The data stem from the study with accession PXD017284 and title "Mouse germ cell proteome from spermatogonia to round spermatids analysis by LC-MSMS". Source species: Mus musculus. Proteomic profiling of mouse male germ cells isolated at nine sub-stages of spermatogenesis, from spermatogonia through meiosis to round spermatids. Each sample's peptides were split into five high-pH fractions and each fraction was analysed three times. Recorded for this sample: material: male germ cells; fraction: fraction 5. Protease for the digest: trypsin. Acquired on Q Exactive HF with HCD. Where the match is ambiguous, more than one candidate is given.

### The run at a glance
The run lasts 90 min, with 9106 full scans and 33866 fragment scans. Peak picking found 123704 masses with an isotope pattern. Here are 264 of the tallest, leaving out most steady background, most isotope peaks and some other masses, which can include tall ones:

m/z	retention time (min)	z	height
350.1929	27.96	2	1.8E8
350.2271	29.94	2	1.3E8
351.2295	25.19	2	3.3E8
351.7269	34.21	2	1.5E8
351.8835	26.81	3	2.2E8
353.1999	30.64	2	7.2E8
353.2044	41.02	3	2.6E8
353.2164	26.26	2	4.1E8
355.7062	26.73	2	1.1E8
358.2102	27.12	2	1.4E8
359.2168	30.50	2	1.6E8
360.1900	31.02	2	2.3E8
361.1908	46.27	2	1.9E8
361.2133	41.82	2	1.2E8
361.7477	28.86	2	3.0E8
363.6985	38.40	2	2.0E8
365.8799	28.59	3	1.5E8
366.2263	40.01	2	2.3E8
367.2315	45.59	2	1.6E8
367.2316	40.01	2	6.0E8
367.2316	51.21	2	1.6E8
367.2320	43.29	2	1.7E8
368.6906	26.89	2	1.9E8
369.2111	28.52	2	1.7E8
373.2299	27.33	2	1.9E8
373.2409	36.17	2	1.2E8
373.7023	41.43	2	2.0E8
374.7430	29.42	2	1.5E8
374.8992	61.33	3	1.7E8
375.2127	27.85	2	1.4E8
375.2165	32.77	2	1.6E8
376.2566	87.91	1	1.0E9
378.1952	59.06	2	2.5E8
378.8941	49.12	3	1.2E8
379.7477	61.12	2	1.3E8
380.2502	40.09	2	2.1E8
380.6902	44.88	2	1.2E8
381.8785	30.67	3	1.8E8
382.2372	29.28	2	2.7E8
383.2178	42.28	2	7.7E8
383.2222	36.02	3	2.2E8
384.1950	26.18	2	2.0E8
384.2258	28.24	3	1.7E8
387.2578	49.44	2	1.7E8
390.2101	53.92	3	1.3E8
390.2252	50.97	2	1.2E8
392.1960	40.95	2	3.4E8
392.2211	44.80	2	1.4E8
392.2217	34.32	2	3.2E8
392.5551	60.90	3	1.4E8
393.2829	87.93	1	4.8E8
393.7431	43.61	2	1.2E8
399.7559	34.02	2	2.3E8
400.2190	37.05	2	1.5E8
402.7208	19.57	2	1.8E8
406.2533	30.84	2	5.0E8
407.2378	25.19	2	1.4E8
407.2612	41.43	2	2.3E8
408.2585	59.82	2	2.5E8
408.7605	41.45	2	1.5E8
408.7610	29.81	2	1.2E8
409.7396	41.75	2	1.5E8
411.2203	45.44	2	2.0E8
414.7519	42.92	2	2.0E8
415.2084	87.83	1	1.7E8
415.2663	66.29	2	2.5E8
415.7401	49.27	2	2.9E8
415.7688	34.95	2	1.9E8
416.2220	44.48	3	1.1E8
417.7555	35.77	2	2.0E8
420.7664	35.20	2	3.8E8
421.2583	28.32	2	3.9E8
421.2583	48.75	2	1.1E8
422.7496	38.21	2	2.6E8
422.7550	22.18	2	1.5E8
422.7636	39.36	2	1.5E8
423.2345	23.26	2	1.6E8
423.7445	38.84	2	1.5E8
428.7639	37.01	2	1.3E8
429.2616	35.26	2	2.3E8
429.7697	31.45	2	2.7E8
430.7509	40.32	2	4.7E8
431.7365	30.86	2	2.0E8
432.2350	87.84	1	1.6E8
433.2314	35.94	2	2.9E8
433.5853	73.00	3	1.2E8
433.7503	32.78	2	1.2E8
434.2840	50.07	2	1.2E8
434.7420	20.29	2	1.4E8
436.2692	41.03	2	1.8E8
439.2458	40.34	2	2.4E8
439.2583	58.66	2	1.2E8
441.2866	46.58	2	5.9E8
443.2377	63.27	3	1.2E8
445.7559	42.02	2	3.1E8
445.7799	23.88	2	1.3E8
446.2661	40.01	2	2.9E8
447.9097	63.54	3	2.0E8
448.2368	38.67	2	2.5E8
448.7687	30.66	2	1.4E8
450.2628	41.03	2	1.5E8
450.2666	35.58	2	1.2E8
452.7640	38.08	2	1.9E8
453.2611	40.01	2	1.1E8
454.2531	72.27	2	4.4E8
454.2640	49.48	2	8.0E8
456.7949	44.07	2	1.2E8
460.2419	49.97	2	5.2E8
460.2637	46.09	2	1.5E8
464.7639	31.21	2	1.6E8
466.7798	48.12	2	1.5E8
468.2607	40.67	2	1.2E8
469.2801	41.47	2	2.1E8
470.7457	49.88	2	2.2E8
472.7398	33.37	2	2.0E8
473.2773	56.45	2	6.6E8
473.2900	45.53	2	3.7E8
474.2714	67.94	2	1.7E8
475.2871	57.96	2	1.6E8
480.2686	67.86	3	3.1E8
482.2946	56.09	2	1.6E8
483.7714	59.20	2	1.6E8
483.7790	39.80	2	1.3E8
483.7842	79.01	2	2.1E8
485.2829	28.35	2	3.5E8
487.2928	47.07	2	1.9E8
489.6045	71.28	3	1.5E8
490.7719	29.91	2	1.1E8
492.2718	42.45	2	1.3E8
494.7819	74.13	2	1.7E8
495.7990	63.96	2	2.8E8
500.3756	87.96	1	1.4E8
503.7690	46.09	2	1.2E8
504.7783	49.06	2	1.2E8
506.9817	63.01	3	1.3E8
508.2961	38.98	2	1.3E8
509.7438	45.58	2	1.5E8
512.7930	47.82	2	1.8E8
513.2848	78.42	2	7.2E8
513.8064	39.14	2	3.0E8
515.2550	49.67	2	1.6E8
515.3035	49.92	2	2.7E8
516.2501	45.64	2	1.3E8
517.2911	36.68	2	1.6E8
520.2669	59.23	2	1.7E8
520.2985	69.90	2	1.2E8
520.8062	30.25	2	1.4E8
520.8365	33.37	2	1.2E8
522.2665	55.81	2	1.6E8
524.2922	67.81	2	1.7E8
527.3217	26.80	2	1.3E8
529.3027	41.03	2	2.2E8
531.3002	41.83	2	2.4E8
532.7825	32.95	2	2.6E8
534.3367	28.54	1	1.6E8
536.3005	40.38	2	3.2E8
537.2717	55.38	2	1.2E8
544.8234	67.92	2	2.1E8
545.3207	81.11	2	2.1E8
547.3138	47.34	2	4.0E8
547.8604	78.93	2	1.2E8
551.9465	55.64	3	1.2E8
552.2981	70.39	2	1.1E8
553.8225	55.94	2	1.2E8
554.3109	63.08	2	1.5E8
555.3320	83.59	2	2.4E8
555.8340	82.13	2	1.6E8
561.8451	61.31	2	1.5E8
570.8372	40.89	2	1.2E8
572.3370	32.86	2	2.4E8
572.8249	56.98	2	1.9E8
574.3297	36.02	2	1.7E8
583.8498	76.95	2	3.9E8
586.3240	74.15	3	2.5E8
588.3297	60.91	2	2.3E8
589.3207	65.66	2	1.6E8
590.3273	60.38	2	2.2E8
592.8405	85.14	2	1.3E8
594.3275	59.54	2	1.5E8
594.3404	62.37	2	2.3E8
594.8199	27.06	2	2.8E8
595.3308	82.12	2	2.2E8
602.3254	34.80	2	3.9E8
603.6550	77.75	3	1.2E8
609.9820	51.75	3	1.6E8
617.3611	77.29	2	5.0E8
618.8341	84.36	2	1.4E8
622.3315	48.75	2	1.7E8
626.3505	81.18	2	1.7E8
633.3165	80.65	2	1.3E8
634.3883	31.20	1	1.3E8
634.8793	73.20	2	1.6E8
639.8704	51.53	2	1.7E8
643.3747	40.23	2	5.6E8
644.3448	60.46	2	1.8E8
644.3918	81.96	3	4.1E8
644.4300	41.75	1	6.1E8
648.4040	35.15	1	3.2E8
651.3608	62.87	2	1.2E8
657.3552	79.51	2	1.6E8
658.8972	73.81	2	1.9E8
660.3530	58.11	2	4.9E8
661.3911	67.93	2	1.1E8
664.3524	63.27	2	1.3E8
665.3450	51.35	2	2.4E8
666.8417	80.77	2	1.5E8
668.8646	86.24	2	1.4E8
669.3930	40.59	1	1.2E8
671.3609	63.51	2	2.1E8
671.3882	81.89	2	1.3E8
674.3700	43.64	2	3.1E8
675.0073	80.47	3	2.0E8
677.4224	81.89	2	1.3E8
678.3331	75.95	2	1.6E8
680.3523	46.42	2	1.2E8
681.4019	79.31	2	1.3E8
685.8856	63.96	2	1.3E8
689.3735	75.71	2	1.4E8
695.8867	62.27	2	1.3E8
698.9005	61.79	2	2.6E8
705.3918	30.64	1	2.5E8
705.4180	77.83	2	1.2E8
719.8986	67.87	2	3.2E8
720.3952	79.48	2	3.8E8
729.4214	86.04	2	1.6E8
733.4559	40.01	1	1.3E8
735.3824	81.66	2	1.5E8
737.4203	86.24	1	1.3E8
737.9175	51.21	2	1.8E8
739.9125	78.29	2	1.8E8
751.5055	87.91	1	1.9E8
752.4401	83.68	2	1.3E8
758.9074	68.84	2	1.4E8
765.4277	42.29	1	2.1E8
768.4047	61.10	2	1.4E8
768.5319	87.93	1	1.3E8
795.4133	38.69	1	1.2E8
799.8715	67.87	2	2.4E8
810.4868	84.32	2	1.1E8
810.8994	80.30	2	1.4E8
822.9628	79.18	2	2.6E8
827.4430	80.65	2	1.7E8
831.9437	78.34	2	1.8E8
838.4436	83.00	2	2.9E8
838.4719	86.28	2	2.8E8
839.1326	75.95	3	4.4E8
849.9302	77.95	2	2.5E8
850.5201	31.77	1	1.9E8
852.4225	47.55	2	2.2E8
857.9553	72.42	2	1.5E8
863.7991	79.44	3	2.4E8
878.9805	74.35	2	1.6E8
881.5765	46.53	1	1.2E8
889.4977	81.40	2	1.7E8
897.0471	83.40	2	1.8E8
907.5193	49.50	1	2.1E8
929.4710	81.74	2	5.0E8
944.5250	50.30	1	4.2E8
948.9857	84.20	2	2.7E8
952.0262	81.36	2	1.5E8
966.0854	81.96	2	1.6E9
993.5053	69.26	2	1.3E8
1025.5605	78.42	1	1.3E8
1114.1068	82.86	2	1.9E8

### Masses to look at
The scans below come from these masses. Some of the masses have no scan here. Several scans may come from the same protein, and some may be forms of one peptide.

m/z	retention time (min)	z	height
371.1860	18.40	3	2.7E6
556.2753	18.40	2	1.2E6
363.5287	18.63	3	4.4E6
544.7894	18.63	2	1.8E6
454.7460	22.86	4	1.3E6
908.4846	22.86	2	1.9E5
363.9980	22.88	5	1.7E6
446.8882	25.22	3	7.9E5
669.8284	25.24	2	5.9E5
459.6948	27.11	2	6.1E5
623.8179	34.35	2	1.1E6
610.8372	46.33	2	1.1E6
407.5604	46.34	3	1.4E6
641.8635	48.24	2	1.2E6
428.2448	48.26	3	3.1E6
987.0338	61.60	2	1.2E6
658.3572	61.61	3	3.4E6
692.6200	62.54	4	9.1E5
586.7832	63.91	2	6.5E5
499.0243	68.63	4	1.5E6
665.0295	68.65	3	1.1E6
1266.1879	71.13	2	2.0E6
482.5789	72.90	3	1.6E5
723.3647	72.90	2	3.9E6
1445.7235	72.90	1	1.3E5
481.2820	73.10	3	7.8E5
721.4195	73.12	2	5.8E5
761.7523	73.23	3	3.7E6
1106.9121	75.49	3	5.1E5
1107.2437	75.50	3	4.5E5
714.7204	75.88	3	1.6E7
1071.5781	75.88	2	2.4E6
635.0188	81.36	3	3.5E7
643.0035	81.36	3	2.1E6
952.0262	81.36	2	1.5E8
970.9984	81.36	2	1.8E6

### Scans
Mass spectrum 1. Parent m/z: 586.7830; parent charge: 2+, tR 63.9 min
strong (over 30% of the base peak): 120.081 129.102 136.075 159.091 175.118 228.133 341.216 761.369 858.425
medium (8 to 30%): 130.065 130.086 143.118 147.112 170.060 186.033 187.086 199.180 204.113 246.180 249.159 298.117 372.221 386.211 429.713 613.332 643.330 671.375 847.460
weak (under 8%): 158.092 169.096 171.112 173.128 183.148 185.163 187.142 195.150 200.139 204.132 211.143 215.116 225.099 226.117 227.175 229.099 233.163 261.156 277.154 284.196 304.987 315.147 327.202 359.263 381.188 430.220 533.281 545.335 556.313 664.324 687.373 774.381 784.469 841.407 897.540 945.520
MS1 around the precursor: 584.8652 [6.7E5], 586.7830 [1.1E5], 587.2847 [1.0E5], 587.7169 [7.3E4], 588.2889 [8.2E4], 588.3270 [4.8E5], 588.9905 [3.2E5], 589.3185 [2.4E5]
Fragment annotation:
120.081 imm(F)
158.092 y1-NH3
159.091 imm(W)
175.118 y1
215.116 y2-NH3
298.117 b2-NH3
315.147 b2
381.188 y7++
386.211 y4
429.713 y8++
533.281 y5
664.324 y6
761.369 y7
841.407 y8-NH3
858.425 y8
Rank 1: WQPPMFPGGR
Probability correct: 0.99
Protein: Zinc finger CCCH domain-containing protein 3 (Zc3h3, Q8CHP0)

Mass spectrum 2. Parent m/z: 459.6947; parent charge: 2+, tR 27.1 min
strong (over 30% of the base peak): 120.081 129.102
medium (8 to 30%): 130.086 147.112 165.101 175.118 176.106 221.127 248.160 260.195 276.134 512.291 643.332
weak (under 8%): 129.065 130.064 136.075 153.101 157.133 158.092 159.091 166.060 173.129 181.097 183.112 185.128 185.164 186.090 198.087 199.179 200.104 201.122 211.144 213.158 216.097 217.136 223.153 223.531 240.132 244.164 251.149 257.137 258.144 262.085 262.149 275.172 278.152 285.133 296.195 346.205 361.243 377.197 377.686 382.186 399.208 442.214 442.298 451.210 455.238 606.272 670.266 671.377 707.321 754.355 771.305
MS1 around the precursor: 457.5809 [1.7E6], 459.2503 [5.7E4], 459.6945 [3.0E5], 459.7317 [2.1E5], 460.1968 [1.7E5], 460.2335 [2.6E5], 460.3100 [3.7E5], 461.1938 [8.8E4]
Fragment annotation:
120.081 imm(F)
129.102 y1-H2O
130.086 y1-NH3
147.112 y1
221.127 a2
278.152 y2
606.272 y5-CH4SO
670.266 y5
707.321 y6-CH4SO
771.305 y6
Rank 1: FTNM[Oxidation]MMK
Probability correct: 0.65
Could also be: FTNMM[Oxidation]MK (0.25)
Same sequence; the site is what is uncertain.
Protein: Small ribosomal subunit protein uS7m (Mrps7, Q80X85)

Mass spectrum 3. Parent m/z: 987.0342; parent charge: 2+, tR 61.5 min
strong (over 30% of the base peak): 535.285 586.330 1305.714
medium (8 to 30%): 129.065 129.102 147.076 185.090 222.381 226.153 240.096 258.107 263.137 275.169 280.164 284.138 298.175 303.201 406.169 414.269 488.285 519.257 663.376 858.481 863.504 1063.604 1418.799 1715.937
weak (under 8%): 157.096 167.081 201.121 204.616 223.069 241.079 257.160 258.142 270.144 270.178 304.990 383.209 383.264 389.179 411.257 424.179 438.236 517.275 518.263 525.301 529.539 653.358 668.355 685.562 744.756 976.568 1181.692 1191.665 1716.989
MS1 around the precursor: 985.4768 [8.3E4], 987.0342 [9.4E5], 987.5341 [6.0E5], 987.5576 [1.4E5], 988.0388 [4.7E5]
Fragment annotation:
129.102 y1-H2O
157.096 internal PS-CO
167.081 internal PS-H2O
185.090 internal PS
201.121 internal SL
226.153 internal KP
240.096 b2-H2O
241.079 b2-NH3
257.160 y2-H2O
258.107 b2
258.142 y2-NH3
275.169 y2
280.164 internal PSL-H2O
298.175 internal PSL
389.179 internal PYQ
411.257 internal PSLL
424.179 b4-H2O
438.236 y3
517.275 y4-H2O
518.263 y4-NH3
525.301 internal PSLLN
535.285 y4
653.358 y11++
663.376 y5
668.355 b6
858.481 y15++
863.504 y7
976.568 y8
1063.604 y9
1191.665 y10
1305.714 y11
1418.799 y12
1715.937 y15
Rank 1: EQPSLLNQSLSLKPYQK
Probability correct: 0.99
Protein: SWI/SNF-related matrix-associated actin-dependent regulator of chromatin subfamily A containing DEAD/H box 1 (Smarcad1, Q04692)

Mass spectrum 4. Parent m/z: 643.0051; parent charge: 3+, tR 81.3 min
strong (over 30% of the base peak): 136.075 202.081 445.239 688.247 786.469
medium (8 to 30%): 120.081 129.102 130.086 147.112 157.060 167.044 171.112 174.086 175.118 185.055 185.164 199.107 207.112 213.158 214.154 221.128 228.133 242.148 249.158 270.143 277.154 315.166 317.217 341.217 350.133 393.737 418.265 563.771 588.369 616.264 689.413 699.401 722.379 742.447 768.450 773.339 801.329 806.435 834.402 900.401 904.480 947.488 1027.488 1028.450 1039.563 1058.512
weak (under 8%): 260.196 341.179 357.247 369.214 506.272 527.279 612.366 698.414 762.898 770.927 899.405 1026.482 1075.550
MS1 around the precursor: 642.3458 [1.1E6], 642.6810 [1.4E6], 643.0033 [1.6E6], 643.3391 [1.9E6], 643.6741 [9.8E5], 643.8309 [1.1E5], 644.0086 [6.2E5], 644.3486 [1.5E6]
Fragment annotation:
129.102 y1-H2O
130.086 y1-NH3
136.075 imm(Y)
147.112 y1
171.112 internal GL
174.086 a2
185.055 b2-NH3
185.164 internal IV-CO
199.107 internal PT
202.081 b2
213.158 internal IV
214.154 internal QL-CO
228.133 internal NL
242.148 internal QL
260.196 y2
315.166 b3
317.217 y3
341.217 internal IVQ
369.214 internal LPTG
393.737 y8++
418.265 y4
527.279 internal PTGLTG
588.369 y6
688.247 b6
689.413 y7
762.898 y14-NH3++
768.450 y8-H2O
773.339 a7
786.469 y8
801.329 b7
900.401 b8
1028.450 b9
Rank 1: SNLAYDIVQLPTGLTGIK + an aluminium ion in place of three protons (+23.958 Da) (site open)
Probability correct: 0.90
Protein: Heat shock 70 kDa protein 4 (Hspa4, Q61316)

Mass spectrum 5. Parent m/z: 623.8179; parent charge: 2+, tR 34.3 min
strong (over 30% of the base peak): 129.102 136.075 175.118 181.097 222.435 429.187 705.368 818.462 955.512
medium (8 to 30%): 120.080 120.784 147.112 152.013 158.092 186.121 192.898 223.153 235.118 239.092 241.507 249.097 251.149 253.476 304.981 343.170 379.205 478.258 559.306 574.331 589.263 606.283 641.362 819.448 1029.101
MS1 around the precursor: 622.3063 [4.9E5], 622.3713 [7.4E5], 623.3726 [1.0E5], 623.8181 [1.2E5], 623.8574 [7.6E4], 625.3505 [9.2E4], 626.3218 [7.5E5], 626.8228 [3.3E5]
Fragment annotation:
136.075 imm(Y)
158.092 y1-NH3
175.118 y1
223.153 internal HL-CO
251.149 internal HL
343.170 y3-NH3
379.205 internal QHL
429.187 b3
478.258 y8++
574.331 y5
705.368 y6
818.462 y7
955.512 y8
Rank 1: YQHLMTINAR
Probability correct: 0.99
Protein: SWI/SNF-related matrix-associated actin-dependent regulator of chromatin subfamily A containing DEAD/H box 1 (Smarcad1, Q04692)

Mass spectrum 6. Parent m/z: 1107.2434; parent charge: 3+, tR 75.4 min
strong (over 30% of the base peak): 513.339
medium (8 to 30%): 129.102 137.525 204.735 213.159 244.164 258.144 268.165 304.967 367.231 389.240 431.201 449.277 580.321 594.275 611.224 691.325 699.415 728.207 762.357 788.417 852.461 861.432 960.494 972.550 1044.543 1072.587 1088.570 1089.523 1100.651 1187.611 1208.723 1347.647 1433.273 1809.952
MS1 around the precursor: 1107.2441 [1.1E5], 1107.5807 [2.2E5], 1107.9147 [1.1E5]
Fragment annotation:
129.102 y1-H2O
213.159 b2
258.144 y2-H2O
389.240 y3
449.277 b4
580.321 b5
788.417 b7
972.550 b9
1072.587 y12
1100.651 b10
1187.611 y13
1347.647 y14
Rank 1: IVVHMAHALKPGEFGLASIC[Carbamidomethyl]N[Deamidated]GGGGASALLIEK at M+1
Probability correct: 0.90
Protein: Acetyl-CoA acetyltransferase, mitochondrial (Acat1, Q8QZT1)

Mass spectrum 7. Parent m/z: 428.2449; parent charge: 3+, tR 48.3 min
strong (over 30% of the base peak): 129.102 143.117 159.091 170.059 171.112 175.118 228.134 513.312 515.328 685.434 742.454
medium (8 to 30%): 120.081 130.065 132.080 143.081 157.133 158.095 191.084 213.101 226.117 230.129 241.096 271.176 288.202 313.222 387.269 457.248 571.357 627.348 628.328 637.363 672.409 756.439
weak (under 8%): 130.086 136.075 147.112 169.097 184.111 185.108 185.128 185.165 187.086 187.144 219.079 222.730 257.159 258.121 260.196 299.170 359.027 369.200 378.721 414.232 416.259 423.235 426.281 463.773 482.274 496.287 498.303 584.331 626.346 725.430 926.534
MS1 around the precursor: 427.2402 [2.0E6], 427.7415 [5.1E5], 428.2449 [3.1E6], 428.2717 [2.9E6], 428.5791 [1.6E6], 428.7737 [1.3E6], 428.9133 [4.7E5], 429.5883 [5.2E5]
Fragment annotation:
159.091 imm(W)
175.118 y1
228.134 internal AVG
230.129 a2
257.159 y4++
258.121 b2
271.176 y2-NH3
288.202 y2
378.721 y6++
414.232 internal GIKD
416.259 y3
463.773 y8++
496.287 y4-NH3
513.312 y4
756.439 y6
926.534 y8
Rank 1: WAVGIKDPQIR
Probability correct: 0.99
Protein: Lysine-specific demethylase 2A (Kdm2a, P59997)

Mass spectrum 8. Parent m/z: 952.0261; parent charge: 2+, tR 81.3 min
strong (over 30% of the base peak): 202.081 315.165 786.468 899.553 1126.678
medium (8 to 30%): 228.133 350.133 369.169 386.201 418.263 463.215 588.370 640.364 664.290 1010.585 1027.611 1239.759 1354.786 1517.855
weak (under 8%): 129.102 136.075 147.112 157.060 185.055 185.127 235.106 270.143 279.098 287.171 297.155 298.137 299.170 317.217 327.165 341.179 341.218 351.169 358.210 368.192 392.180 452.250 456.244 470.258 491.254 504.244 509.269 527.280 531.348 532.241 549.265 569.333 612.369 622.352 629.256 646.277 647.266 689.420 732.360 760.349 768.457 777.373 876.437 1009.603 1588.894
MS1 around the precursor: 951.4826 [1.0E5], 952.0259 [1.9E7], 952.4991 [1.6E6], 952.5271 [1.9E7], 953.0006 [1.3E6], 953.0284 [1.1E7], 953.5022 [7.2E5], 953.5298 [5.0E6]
Against scan 4, this peptide measures about 23.96 Da lighter. Recurring here: that scan's b2, b3, y1, y3, y4, y6, y7 and y8. Moved by the same mass: that scan's b6 to 664.290, b7 to 777.373, b8 to 876.437.
Fragment annotation:
129.102 y1-H2O
136.075 imm(Y)
147.112 y1
185.055 b2-NH3
185.127 internal LA
202.081 b2
228.133 internal NL
235.106 internal AY
279.098 internal YD
287.171 a3
297.155 b3-H2O
298.137 b3-NH3
299.170 internal NLA
315.165 b3
317.217 y3
341.218 internal IVQ
350.133 internal AYD
358.210 a4
368.192 b4-H2O
386.201 b4
392.180 internal YDI
418.263 y4
456.244 internal DIVQ
463.215 internal LAYD
470.258 internal PTGLT
527.280 internal PTGLTG
531.348 y5
532.241 b5-NH3
549.265 b5
588.370 y6
646.277 b6-H2O
647.266 b6-NH3
664.290 b6
689.420 y7
760.349 b7-NH3
768.457 y8-H2O
777.373 b7
786.468 y8
876.437 b8
899.553 y9
1009.603 y10-H2O
1010.585 y10-NH3
1027.611 y10
1126.678 y11
1239.759 y12
1354.786 y13
1517.855 y14
1588.894 y15
Rank 1: SNLAYDIVQLPTGLTGIK
Probability correct: 0.99
Protein: Heat shock 70 kDa protein 4 (Hspa4, Q61316)

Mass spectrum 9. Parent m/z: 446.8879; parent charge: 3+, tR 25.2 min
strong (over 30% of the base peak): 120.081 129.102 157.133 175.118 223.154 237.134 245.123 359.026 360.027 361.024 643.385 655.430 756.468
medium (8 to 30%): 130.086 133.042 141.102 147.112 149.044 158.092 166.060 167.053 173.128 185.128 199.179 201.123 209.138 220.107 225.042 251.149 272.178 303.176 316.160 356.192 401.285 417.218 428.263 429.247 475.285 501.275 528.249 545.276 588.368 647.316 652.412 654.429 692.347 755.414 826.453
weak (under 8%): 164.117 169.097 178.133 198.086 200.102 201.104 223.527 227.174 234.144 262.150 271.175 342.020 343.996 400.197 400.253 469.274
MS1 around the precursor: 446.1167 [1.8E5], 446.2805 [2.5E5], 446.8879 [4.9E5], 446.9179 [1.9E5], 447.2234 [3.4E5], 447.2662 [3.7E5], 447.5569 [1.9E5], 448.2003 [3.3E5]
Fragment annotation:
120.081 imm(F)
133.042 imm(C(cam))
158.092 y1-NH3
175.118 y1
303.176 y2
400.197 y3-NH3
400.253 b4
417.218 y3
469.274 b5-H2O
528.249 y4-NH3
545.276 y4
647.316 b6
692.347 y5
Rank 1: KASLSC[Carbamidomethyl]FQNQR
Probability correct: 0.99
Protein: SWI/SNF-related matrix-associated actin-dependent regulator of chromatin subfamily A containing DEAD/H box 1 (Smarcad1, Q04692)

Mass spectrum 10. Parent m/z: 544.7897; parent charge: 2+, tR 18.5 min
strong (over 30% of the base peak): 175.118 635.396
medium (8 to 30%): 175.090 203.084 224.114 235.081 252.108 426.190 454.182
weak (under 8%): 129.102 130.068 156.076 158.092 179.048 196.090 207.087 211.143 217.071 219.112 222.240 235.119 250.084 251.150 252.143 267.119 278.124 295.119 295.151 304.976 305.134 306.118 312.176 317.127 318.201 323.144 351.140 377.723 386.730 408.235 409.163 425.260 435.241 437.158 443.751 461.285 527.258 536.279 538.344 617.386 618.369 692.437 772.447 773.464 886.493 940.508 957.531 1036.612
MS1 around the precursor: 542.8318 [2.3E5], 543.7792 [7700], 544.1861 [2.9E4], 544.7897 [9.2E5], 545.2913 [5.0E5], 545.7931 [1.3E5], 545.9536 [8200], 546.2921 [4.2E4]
Fragment annotation:
158.092 y1-NH3
175.090 a2
175.118 y1
203.084 b2
211.143 internal PL
224.114 internal NH-CO
235.119 internal HP
251.150 internal LH
252.108 internal NH
267.119 b5-H2O++
295.151 y2-NH3
312.176 y2
317.127 b3
318.201 y5++
323.144 internal ANH
386.730 y6++
408.235 y3-NH3
425.260 y3
426.190 a4
435.241 y7-NH3++
437.158 b4-NH3
443.751 y7++
454.182 b4
461.285 internal HPLL
536.279 precursor-NH3++
538.344 y4
618.369 y5-NH3
635.396 y5
772.447 y6
886.493 y7
940.508 y8-NH3
957.531 y8
Rank 1: MANHPLLHR
Probability correct: 0.99
Protein: SWI/SNF-related matrix-associated actin-dependent regulator of chromatin subfamily A containing DEAD/H box 1 (Smarcad1, Q04692)

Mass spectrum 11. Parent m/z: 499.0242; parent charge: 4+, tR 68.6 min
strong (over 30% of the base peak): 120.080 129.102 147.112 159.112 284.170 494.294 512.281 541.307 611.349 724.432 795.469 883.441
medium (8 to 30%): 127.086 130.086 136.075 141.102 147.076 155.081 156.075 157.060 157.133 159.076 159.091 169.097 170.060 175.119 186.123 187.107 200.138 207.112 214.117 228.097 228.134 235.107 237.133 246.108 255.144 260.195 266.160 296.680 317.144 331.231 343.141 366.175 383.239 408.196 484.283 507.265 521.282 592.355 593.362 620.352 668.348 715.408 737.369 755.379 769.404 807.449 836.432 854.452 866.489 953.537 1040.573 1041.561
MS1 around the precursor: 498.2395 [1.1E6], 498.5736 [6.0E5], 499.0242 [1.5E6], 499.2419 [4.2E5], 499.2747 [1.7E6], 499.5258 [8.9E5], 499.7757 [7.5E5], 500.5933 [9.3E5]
Fragment annotation:
120.080 imm(F)
129.102 y1-H2O
130.086 y1-NH3
147.112 y1
186.123 a2
214.117 b2
228.097 internal SSA-H2O
246.108 internal SSA
266.160 y2-H2O
284.170 y2
317.144 internal SSAA
366.175 internal EVH
383.239 y3
408.196 internal NVHG
507.265 b5
512.281 y4
592.355 a6
611.349 y5
620.352 b6
724.432 y6
795.469 y7
836.432 b8-H2O
854.452 b8
1040.573 y10
Rank 1: VNVHGIFSVSSAALVEVHK
Probability correct: 0.99
Protein: Heat shock 70 kDa protein 4 (Hspa4, Q61316)

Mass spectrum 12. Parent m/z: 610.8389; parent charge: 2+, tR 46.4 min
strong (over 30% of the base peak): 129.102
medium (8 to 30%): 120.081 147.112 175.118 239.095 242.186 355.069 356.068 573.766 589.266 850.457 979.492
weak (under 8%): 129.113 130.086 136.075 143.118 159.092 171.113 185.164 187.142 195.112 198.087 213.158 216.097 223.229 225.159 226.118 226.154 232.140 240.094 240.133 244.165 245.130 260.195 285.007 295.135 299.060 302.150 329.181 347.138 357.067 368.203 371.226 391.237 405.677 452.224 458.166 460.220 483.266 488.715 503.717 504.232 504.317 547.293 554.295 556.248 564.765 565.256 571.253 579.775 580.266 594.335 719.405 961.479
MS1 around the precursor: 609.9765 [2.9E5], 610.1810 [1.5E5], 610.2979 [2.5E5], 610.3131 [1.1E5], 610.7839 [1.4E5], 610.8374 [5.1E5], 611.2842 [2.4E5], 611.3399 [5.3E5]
Fragment annotation:
129.102 y1-H2O
130.086 y1-NH3
147.112 y1
225.159 b2-NH3
242.186 b2
260.195 y2
329.181 internal SQL
347.138 internal MSQ
371.226 b3
391.237 y3
460.220 internal MSQL
504.317 y4
554.295 y9++
719.405 y6
850.457 y7
961.479 b8
979.492 y8
Rank 1: LKEMSQLMLK
Probability correct: 0.99
Protein: SWI/SNF-related matrix-associated actin-dependent regulator of chromatin subfamily A containing DEAD/H box 1 (Smarcad1, Q04692)

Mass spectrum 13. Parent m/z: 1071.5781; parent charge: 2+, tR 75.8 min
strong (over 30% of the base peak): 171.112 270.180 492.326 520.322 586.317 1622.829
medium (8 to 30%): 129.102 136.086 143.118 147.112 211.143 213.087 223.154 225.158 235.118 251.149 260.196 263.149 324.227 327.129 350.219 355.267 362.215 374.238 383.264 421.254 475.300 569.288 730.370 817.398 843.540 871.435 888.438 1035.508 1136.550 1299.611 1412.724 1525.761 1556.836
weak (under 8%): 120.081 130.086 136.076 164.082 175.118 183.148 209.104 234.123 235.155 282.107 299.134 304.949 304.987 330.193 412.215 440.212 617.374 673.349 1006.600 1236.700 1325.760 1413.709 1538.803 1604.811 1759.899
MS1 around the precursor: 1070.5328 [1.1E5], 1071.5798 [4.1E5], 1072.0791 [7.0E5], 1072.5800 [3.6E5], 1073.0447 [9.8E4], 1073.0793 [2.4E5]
Fragment annotation:
120.081 imm(F)
129.102 y1-H2O
130.086 y1-NH3
136.076 imm(Y)
143.118 a2
147.112 y1
171.112 b2
183.148 internal PL-CO
211.143 internal PL
213.087 internal PD
223.154 internal LH-CO
235.118 internal HP
251.149 internal LH
260.196 y2
270.180 b3
324.227 internal PLL
327.129 internal PDN
350.219 internal VLH
355.267 a4
374.238 y3
383.264 b4
440.212 internal PDNI
492.326 a5
520.322 b5
569.288 y5-NH3
586.317 y5
617.374 b6
673.349 y6
730.370 y7
817.398 y8
843.540 b8
888.438 y9
1006.600 b9
1035.508 y10
1136.550 y11
1236.700 b11-H2O
1299.611 y12
1325.760 b12
1556.836 b15
1604.811 y15-H2O
1622.829 y15
1759.899 y16
Rank 1: AVVLHPLLYTFASGSPDNIK
Probability correct: 0.99
Protein: Pleiotropic regulator 1 (Plrg1, Q922V4)

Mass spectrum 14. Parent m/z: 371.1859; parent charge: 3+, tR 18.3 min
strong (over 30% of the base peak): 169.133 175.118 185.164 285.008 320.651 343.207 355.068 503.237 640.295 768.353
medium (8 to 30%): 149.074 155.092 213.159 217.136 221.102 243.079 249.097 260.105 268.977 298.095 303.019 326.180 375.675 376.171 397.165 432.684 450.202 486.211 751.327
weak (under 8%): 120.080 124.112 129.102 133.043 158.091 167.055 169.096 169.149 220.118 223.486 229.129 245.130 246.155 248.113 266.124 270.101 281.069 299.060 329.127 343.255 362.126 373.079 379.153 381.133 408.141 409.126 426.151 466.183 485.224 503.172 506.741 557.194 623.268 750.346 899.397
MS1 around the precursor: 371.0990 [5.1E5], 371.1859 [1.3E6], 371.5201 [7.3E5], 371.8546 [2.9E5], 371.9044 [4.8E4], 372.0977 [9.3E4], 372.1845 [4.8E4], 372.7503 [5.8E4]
Fragment annotation:
133.043 imm(C(cam))
158.091 y1-NH3
169.096 internal PA
175.118 y1
185.164 a2
213.159 b2
217.136 internal LM-CO
229.129 y2-NH3
245.130 internal LM
246.155 y2
260.105 internal MQ
266.124 internal QH
270.101 internal HC[Carbamidomethyl]-CO
298.095 internal HC[Carbamidomethyl]
320.651 y5++
326.180 y3-NH3
329.127 internal C[Carbamidomethyl]PA
343.207 y3
376.171 b6-H2O++
397.165 internal MQH
426.151 internal QHC[Carbamidomethyl]
450.202 y7++
466.183 internal HC[Carbamidomethyl]PA
485.224 y4-H2O
486.211 y4-NH3
503.237 y4
506.741 y8++
557.194 internal MQHC[Carbamidomethyl]
623.268 y5-NH3
640.295 y5
768.353 y6
899.397 y7
Rank 1: VLMQHC[Carbamidomethyl]PAR
Probability correct: 0.99
Protein: Lysine-specific demethylase 2A (Kdm2a, P59997)

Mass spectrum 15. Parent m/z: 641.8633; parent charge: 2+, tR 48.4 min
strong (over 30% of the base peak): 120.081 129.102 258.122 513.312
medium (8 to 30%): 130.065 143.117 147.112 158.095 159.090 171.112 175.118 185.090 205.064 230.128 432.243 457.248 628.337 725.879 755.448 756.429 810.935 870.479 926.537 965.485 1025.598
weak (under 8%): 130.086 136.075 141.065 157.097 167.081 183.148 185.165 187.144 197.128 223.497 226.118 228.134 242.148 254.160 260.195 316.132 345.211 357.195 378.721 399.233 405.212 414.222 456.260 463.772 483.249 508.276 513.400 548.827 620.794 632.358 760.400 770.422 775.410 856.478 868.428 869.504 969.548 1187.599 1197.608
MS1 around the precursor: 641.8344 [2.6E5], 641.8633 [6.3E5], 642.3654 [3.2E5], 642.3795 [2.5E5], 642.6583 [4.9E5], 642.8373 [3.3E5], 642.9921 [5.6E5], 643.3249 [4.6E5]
Same neutral mass as scan 7, in a different charge state and at about the same time. The peaks in common include scan 7's b2, y1, y4, y6, y6++, y8 and y8++.
Fragment annotation:
129.102 internal VG-CO
143.117 internal AV-CO
157.097 internal VG
158.095 y1-NH3
159.090 imm(W)
171.112 internal AV
175.118 y1
226.118 internal PQ
228.134 internal AVG
230.128 a2
242.148 internal QI
258.122 b2
357.195 b3
378.721 y6++
399.233 y3-NH3
414.222 b4
463.772 y8++
513.312 y4
548.827 y10++
628.337 y5
756.429 y6
770.422 b7
869.504 y7
926.537 y8
1025.598 y9
Rank 1: WAVGIKDPQIR
Probability correct: 0.99
Protein: Lysine-specific demethylase 2A (Kdm2a, P59997)

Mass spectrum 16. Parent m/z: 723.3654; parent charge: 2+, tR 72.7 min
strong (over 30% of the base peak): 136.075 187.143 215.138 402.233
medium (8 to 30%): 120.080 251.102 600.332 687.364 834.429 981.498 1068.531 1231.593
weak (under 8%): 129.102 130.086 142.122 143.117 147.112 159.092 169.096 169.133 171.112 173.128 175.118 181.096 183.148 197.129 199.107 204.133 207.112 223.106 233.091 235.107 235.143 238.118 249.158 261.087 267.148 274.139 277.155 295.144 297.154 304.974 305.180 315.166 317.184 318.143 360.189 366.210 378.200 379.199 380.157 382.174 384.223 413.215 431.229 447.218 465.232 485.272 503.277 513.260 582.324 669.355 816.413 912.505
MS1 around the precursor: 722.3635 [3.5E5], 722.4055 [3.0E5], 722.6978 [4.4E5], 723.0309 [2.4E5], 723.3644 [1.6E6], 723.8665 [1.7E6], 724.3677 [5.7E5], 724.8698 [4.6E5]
Fragment annotation:
120.080 imm(F)
129.102 y1-H2O
130.086 y1-NH3
136.075 imm(Y)
147.112 y1
171.112 internal PT-CO
181.096 internal PT-H2O
187.143 a2
197.129 b2-H2O
199.107 internal PT
204.133 y2
207.112 internal SF-CO
215.138 b2
223.106 internal YS-CO
233.091 internal YS-H2O
235.107 internal SF
249.158 internal LY-CO
251.102 internal YS
267.148 internal FF-CO
277.155 internal LY
295.144 internal FF
305.180 y3
360.189 b3-H2O
378.200 b3
382.174 internal SFF
384.223 y4-H2O
402.233 y4
447.218 b4-H2O
465.232 b4
485.272 y5-H2O
503.277 y5
582.324 y6-H2O
600.332 y6
669.355 y7-H2O
687.364 y7
816.413 y8-H2O
834.429 y8
981.498 y9
1068.531 y10
1231.593 y11
Rank 1: TLYSFFSPTPTGK
Probability correct: 0.99
Protein: Uracil-DNA glycosylase (Ung, P97931)

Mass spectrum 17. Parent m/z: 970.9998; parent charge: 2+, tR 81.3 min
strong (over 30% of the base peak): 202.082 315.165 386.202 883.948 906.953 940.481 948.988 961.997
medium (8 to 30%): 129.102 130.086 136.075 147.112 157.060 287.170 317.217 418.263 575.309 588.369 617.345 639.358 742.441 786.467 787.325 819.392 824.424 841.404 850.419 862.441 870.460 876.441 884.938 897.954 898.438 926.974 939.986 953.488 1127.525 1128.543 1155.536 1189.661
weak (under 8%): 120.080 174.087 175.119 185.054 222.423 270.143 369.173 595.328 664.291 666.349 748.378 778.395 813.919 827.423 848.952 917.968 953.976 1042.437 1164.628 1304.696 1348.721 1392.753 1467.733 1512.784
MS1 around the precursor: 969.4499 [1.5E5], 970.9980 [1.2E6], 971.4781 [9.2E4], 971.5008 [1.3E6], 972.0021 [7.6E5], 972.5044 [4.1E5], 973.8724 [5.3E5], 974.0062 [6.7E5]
Fragment annotation: no assignments
Rank 1: unidentified

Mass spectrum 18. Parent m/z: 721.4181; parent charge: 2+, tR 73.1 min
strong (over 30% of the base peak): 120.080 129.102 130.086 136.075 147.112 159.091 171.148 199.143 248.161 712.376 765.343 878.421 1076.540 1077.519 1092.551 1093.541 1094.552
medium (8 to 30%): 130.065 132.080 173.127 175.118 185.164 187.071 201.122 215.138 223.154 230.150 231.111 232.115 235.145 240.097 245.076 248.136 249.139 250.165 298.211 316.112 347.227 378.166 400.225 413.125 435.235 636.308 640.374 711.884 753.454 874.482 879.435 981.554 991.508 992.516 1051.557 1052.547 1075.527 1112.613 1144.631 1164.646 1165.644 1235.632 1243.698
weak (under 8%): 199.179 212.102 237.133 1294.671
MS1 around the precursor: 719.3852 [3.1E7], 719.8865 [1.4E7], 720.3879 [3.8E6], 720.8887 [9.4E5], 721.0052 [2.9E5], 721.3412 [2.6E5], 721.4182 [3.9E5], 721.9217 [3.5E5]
Fragment annotation:
129.102 y1-H2O
130.086 y1-NH3
136.075 imm(Y)
147.112 y1
171.148 a2
199.143 b2
298.211 b3
378.166 internal VYD
640.374 y6
753.454 y7
1144.631 y10
1243.698 y11
Rank 1: VVVYDLLSGHIVK
Probability correct: 0.99
Protein: DDB1- and CUL4-associated factor 11 (Dcaf11, Q91VU6)

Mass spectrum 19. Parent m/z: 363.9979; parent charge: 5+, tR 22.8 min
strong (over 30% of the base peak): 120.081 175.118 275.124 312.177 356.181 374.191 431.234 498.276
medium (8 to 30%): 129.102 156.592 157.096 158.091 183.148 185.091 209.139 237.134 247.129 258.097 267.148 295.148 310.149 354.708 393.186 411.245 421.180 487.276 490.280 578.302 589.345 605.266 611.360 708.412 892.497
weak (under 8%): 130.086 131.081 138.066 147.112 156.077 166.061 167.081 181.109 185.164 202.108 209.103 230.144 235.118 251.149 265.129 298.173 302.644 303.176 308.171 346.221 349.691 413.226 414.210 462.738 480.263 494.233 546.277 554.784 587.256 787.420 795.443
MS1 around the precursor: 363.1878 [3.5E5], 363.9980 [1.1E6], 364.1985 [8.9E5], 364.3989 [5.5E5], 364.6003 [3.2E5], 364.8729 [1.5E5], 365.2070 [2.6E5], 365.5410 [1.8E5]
Fragment annotation:
138.066 b2++
156.592 y2++
157.096 internal PS-CO
158.091 y1-NH3
167.081 internal PS-H2O
175.118 y1
181.109 internal AH-CO
185.091 internal PS
209.103 internal AH
209.139 internal HV-CO
235.118 internal HP
237.134 internal HV
247.129 a2
275.124 b2
295.148 y2-NH3
298.173 y8+++
308.171 b5++
310.149 internal TAH
312.177 y2
349.691 b6-H2O++
354.708 y6++
356.181 b3-H2O
374.191 b3
393.186 internal AHPS
411.245 y3
462.738 b8++
480.263 y4-H2O
487.276 b4
498.276 y4
554.784 b10++
611.360 y5
708.412 y6
787.420 b7
795.443 y7
892.497 y8
Rank 1: HHVLQTAHPSPLSVHR
Probability correct: 0.99
Protein: Uracil-DNA glycosylase (Ung, P97931)

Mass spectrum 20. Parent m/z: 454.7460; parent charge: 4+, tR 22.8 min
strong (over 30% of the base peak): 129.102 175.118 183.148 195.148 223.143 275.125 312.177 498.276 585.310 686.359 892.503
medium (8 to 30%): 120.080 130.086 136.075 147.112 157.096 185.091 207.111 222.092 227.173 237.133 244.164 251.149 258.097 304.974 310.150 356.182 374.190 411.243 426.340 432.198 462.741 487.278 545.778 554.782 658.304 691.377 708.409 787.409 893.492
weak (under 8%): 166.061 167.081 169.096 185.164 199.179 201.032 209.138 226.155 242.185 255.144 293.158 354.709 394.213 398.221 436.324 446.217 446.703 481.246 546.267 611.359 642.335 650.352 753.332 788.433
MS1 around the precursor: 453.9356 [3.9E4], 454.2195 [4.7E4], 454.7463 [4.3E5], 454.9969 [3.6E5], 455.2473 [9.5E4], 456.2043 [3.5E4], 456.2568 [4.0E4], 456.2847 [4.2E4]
Same neutral mass as scan 19, in a different charge state and at about the same time. Recurring here: that scan's y1, y2, y3, y4, y5, y6, y6++ and y8.
Fragment annotation:
157.096 internal PS-CO
167.081 internal PS-H2O
175.118 y1
185.091 internal PS
209.138 internal HV-CO
237.133 internal HV
275.125 b2
310.150 internal TAH
312.177 y2
354.709 y6++
356.182 b3-H2O
374.190 b3
394.213 b7++
398.221 y7++
411.243 y3
462.741 b8++
481.246 y4-NH3
487.278 b4
498.276 y4
545.778 b10-H2O++
546.267 b10-NH3++
554.782 b10++
611.359 y5
691.377 y6-NH3
708.409 y6
787.409 b7
892.503 y8
Rank 1: HHVLQTAHPSPLSVHR
Probability correct: 0.99
Protein: Uracil-DNA glycosylase (Ung, P97931)

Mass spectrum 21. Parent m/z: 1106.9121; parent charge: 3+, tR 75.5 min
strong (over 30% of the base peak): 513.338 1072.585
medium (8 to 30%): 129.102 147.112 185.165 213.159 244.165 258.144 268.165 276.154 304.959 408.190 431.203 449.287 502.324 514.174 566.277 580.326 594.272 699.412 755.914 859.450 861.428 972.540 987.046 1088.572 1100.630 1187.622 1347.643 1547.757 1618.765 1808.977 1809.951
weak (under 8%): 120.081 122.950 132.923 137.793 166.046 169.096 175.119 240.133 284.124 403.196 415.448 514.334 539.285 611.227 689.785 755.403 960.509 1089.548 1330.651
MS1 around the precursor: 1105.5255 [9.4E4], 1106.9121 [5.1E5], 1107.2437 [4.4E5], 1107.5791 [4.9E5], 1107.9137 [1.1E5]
Fragment annotation:
120.081 imm(F)
129.102 y1-H2O
147.112 y1
185.165 a2
213.159 b2
258.144 y2-H2O
276.154 y2
284.124 internal PGE
449.287 b4
502.324 y4
580.326 b5
859.450 b8
972.540 b9
1072.585 y12
1100.630 b10
1187.622 y13
1330.651 y14-NH3
1347.643 y14
1547.757 y16
Rank 1: IVVHMAHALKPGEFGLASIC[Carbamidomethyl]N[Deamidated]GGGGASALLIEK
Probability correct: 0.90
Protein: Acetyl-CoA acetyltransferase, mitochondrial (Acat1, Q8QZT1)

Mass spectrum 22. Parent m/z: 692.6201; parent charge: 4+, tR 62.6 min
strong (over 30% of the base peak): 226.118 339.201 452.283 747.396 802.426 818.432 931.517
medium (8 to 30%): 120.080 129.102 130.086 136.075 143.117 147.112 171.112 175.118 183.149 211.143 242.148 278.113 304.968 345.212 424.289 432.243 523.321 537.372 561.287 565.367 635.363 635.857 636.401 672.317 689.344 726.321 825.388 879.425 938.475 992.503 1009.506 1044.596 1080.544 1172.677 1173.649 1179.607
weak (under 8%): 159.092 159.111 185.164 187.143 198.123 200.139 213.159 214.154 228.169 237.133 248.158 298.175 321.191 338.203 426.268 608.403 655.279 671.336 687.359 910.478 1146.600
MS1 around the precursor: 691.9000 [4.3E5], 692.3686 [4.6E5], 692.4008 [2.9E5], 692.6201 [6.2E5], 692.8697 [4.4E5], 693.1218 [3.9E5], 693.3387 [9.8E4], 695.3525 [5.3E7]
Fragment annotation: no assignments
Rank 1: no reliable match
A peptide near this m/z would explain some peaks: LPQLLAPSSTSLR/2 at m/z 691.90, with y1 175.118, b2 211.143, b3 339.201, b4 452.283, b5 565.367, y7 747.396, y8 818.432, y9 931.517

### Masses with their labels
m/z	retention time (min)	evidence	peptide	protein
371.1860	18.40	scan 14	VLMQHC[Carbamidomethyl]PAR	Kdm2a
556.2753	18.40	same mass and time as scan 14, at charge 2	VLMQHC[Carbamidomethyl]PAR	Kdm2a
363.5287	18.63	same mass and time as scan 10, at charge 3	MANHPLLHR	Smarcad1
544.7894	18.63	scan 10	MANHPLLHR	Smarcad1
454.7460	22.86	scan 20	HHVLQTAHPSPLSVHR	Ung
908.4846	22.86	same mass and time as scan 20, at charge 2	HHVLQTAHPSPLSVHR	Ung
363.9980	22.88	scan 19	HHVLQTAHPSPLSVHR	Ung
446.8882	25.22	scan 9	KASLSC[Carbamidomethyl]FQNQR	Smarcad1
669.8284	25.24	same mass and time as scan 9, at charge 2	KASLSC[Carbamidomethyl]FQNQR	Smarcad1
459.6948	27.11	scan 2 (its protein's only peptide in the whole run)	FTNM[Oxidation]MMK (site uncertain)	Mrps7 (rests on one peptide)
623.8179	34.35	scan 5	YQHLMTINAR	Smarcad1
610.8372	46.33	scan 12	LKEMSQLMLK	Smarcad1
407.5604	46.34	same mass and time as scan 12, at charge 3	LKEMSQLMLK	Smarcad1
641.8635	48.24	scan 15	WAVGIKDPQIR	Kdm2a
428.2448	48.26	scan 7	WAVGIKDPQIR	Kdm2a
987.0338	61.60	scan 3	EQPSLLNQSLSLKPYQK	Smarcad1
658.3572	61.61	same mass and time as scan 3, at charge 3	EQPSLLNQSLSLKPYQK	Smarcad1
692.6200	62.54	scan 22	not assigned	-
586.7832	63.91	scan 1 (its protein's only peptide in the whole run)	WQPPMFPGGR	Zc3h3 (rests on one peptide)
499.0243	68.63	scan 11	VNVHGIFSVSSAALVEVHK	Hspa4
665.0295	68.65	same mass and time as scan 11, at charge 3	VNVHGIFSVSSAALVEVHK	Hspa4
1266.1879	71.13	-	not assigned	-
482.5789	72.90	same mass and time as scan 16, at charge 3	TLYSFFSPTPTGK	Ung
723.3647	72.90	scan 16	TLYSFFSPTPTGK	Ung
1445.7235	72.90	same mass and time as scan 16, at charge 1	TLYSFFSPTPTGK	Ung
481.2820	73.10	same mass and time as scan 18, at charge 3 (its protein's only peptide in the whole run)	VVVYDLLSGHIVK	Dcaf11 (rests on one peptide)
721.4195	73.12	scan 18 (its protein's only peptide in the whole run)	VVVYDLLSGHIVK	Dcaf11 (rests on one peptide)
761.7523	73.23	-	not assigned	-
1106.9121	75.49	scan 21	IVVHMAHALKPGEFGLASIC[Carbamidomethyl]N[Deamidated]GGGGASALLIEK	Acat1
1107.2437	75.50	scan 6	IVVHMAHALKPGEFGLASIC[Carbamidomethyl]N[Deamidated]GGGGASALLIEK at M+1	Acat1
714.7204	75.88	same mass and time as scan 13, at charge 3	AVVLHPLLYTFASGSPDNIK	Plrg1
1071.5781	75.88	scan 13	AVVLHPLLYTFASGSPDNIK	Plrg1
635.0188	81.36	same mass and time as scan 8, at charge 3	SNLAYDIVQLPTGLTGIK	Hspa4
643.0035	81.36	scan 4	SNLAYDIVQLPTGLTGIK and an aluminium ion in place of three protons (+23.958 Da), position not fixed by the fragments	Hspa4
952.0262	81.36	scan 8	SNLAYDIVQLPTGLTGIK	Hspa4
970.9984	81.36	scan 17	not assigned	-

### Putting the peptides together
- Scans 3, 5, 9, 10 and 12: 5 peptides of SWI/SNF-related matrix-associated actin-dependent regulator of chromatin subfamily A containing DEAD/H box 1 (Smarcad1, Q04692). These scans cover residues 77-87, 481-497, 636-645, 776-784 and 792-801 of its 1021 residues.
- Scans 4, 8 and 11: 2 peptides of Heat shock 70 kDa protein 4 (Hspa4, Q61316). These scans cover residues 85-102 and 484-502 of its 841 residues.
- Scans 7, 14 and 15: 2 peptides of Lysine-specific demethylase 2A (Kdm2a, P59997). These scans cover residues 835-843 and 1009-1019 of its 1161 residues.
- Scans 16, 19 and 20: 2 peptides of Uracil-DNA glycosylase (Ung, P97931). These scans cover residues 6-18 and 263-278 of its 306 residues.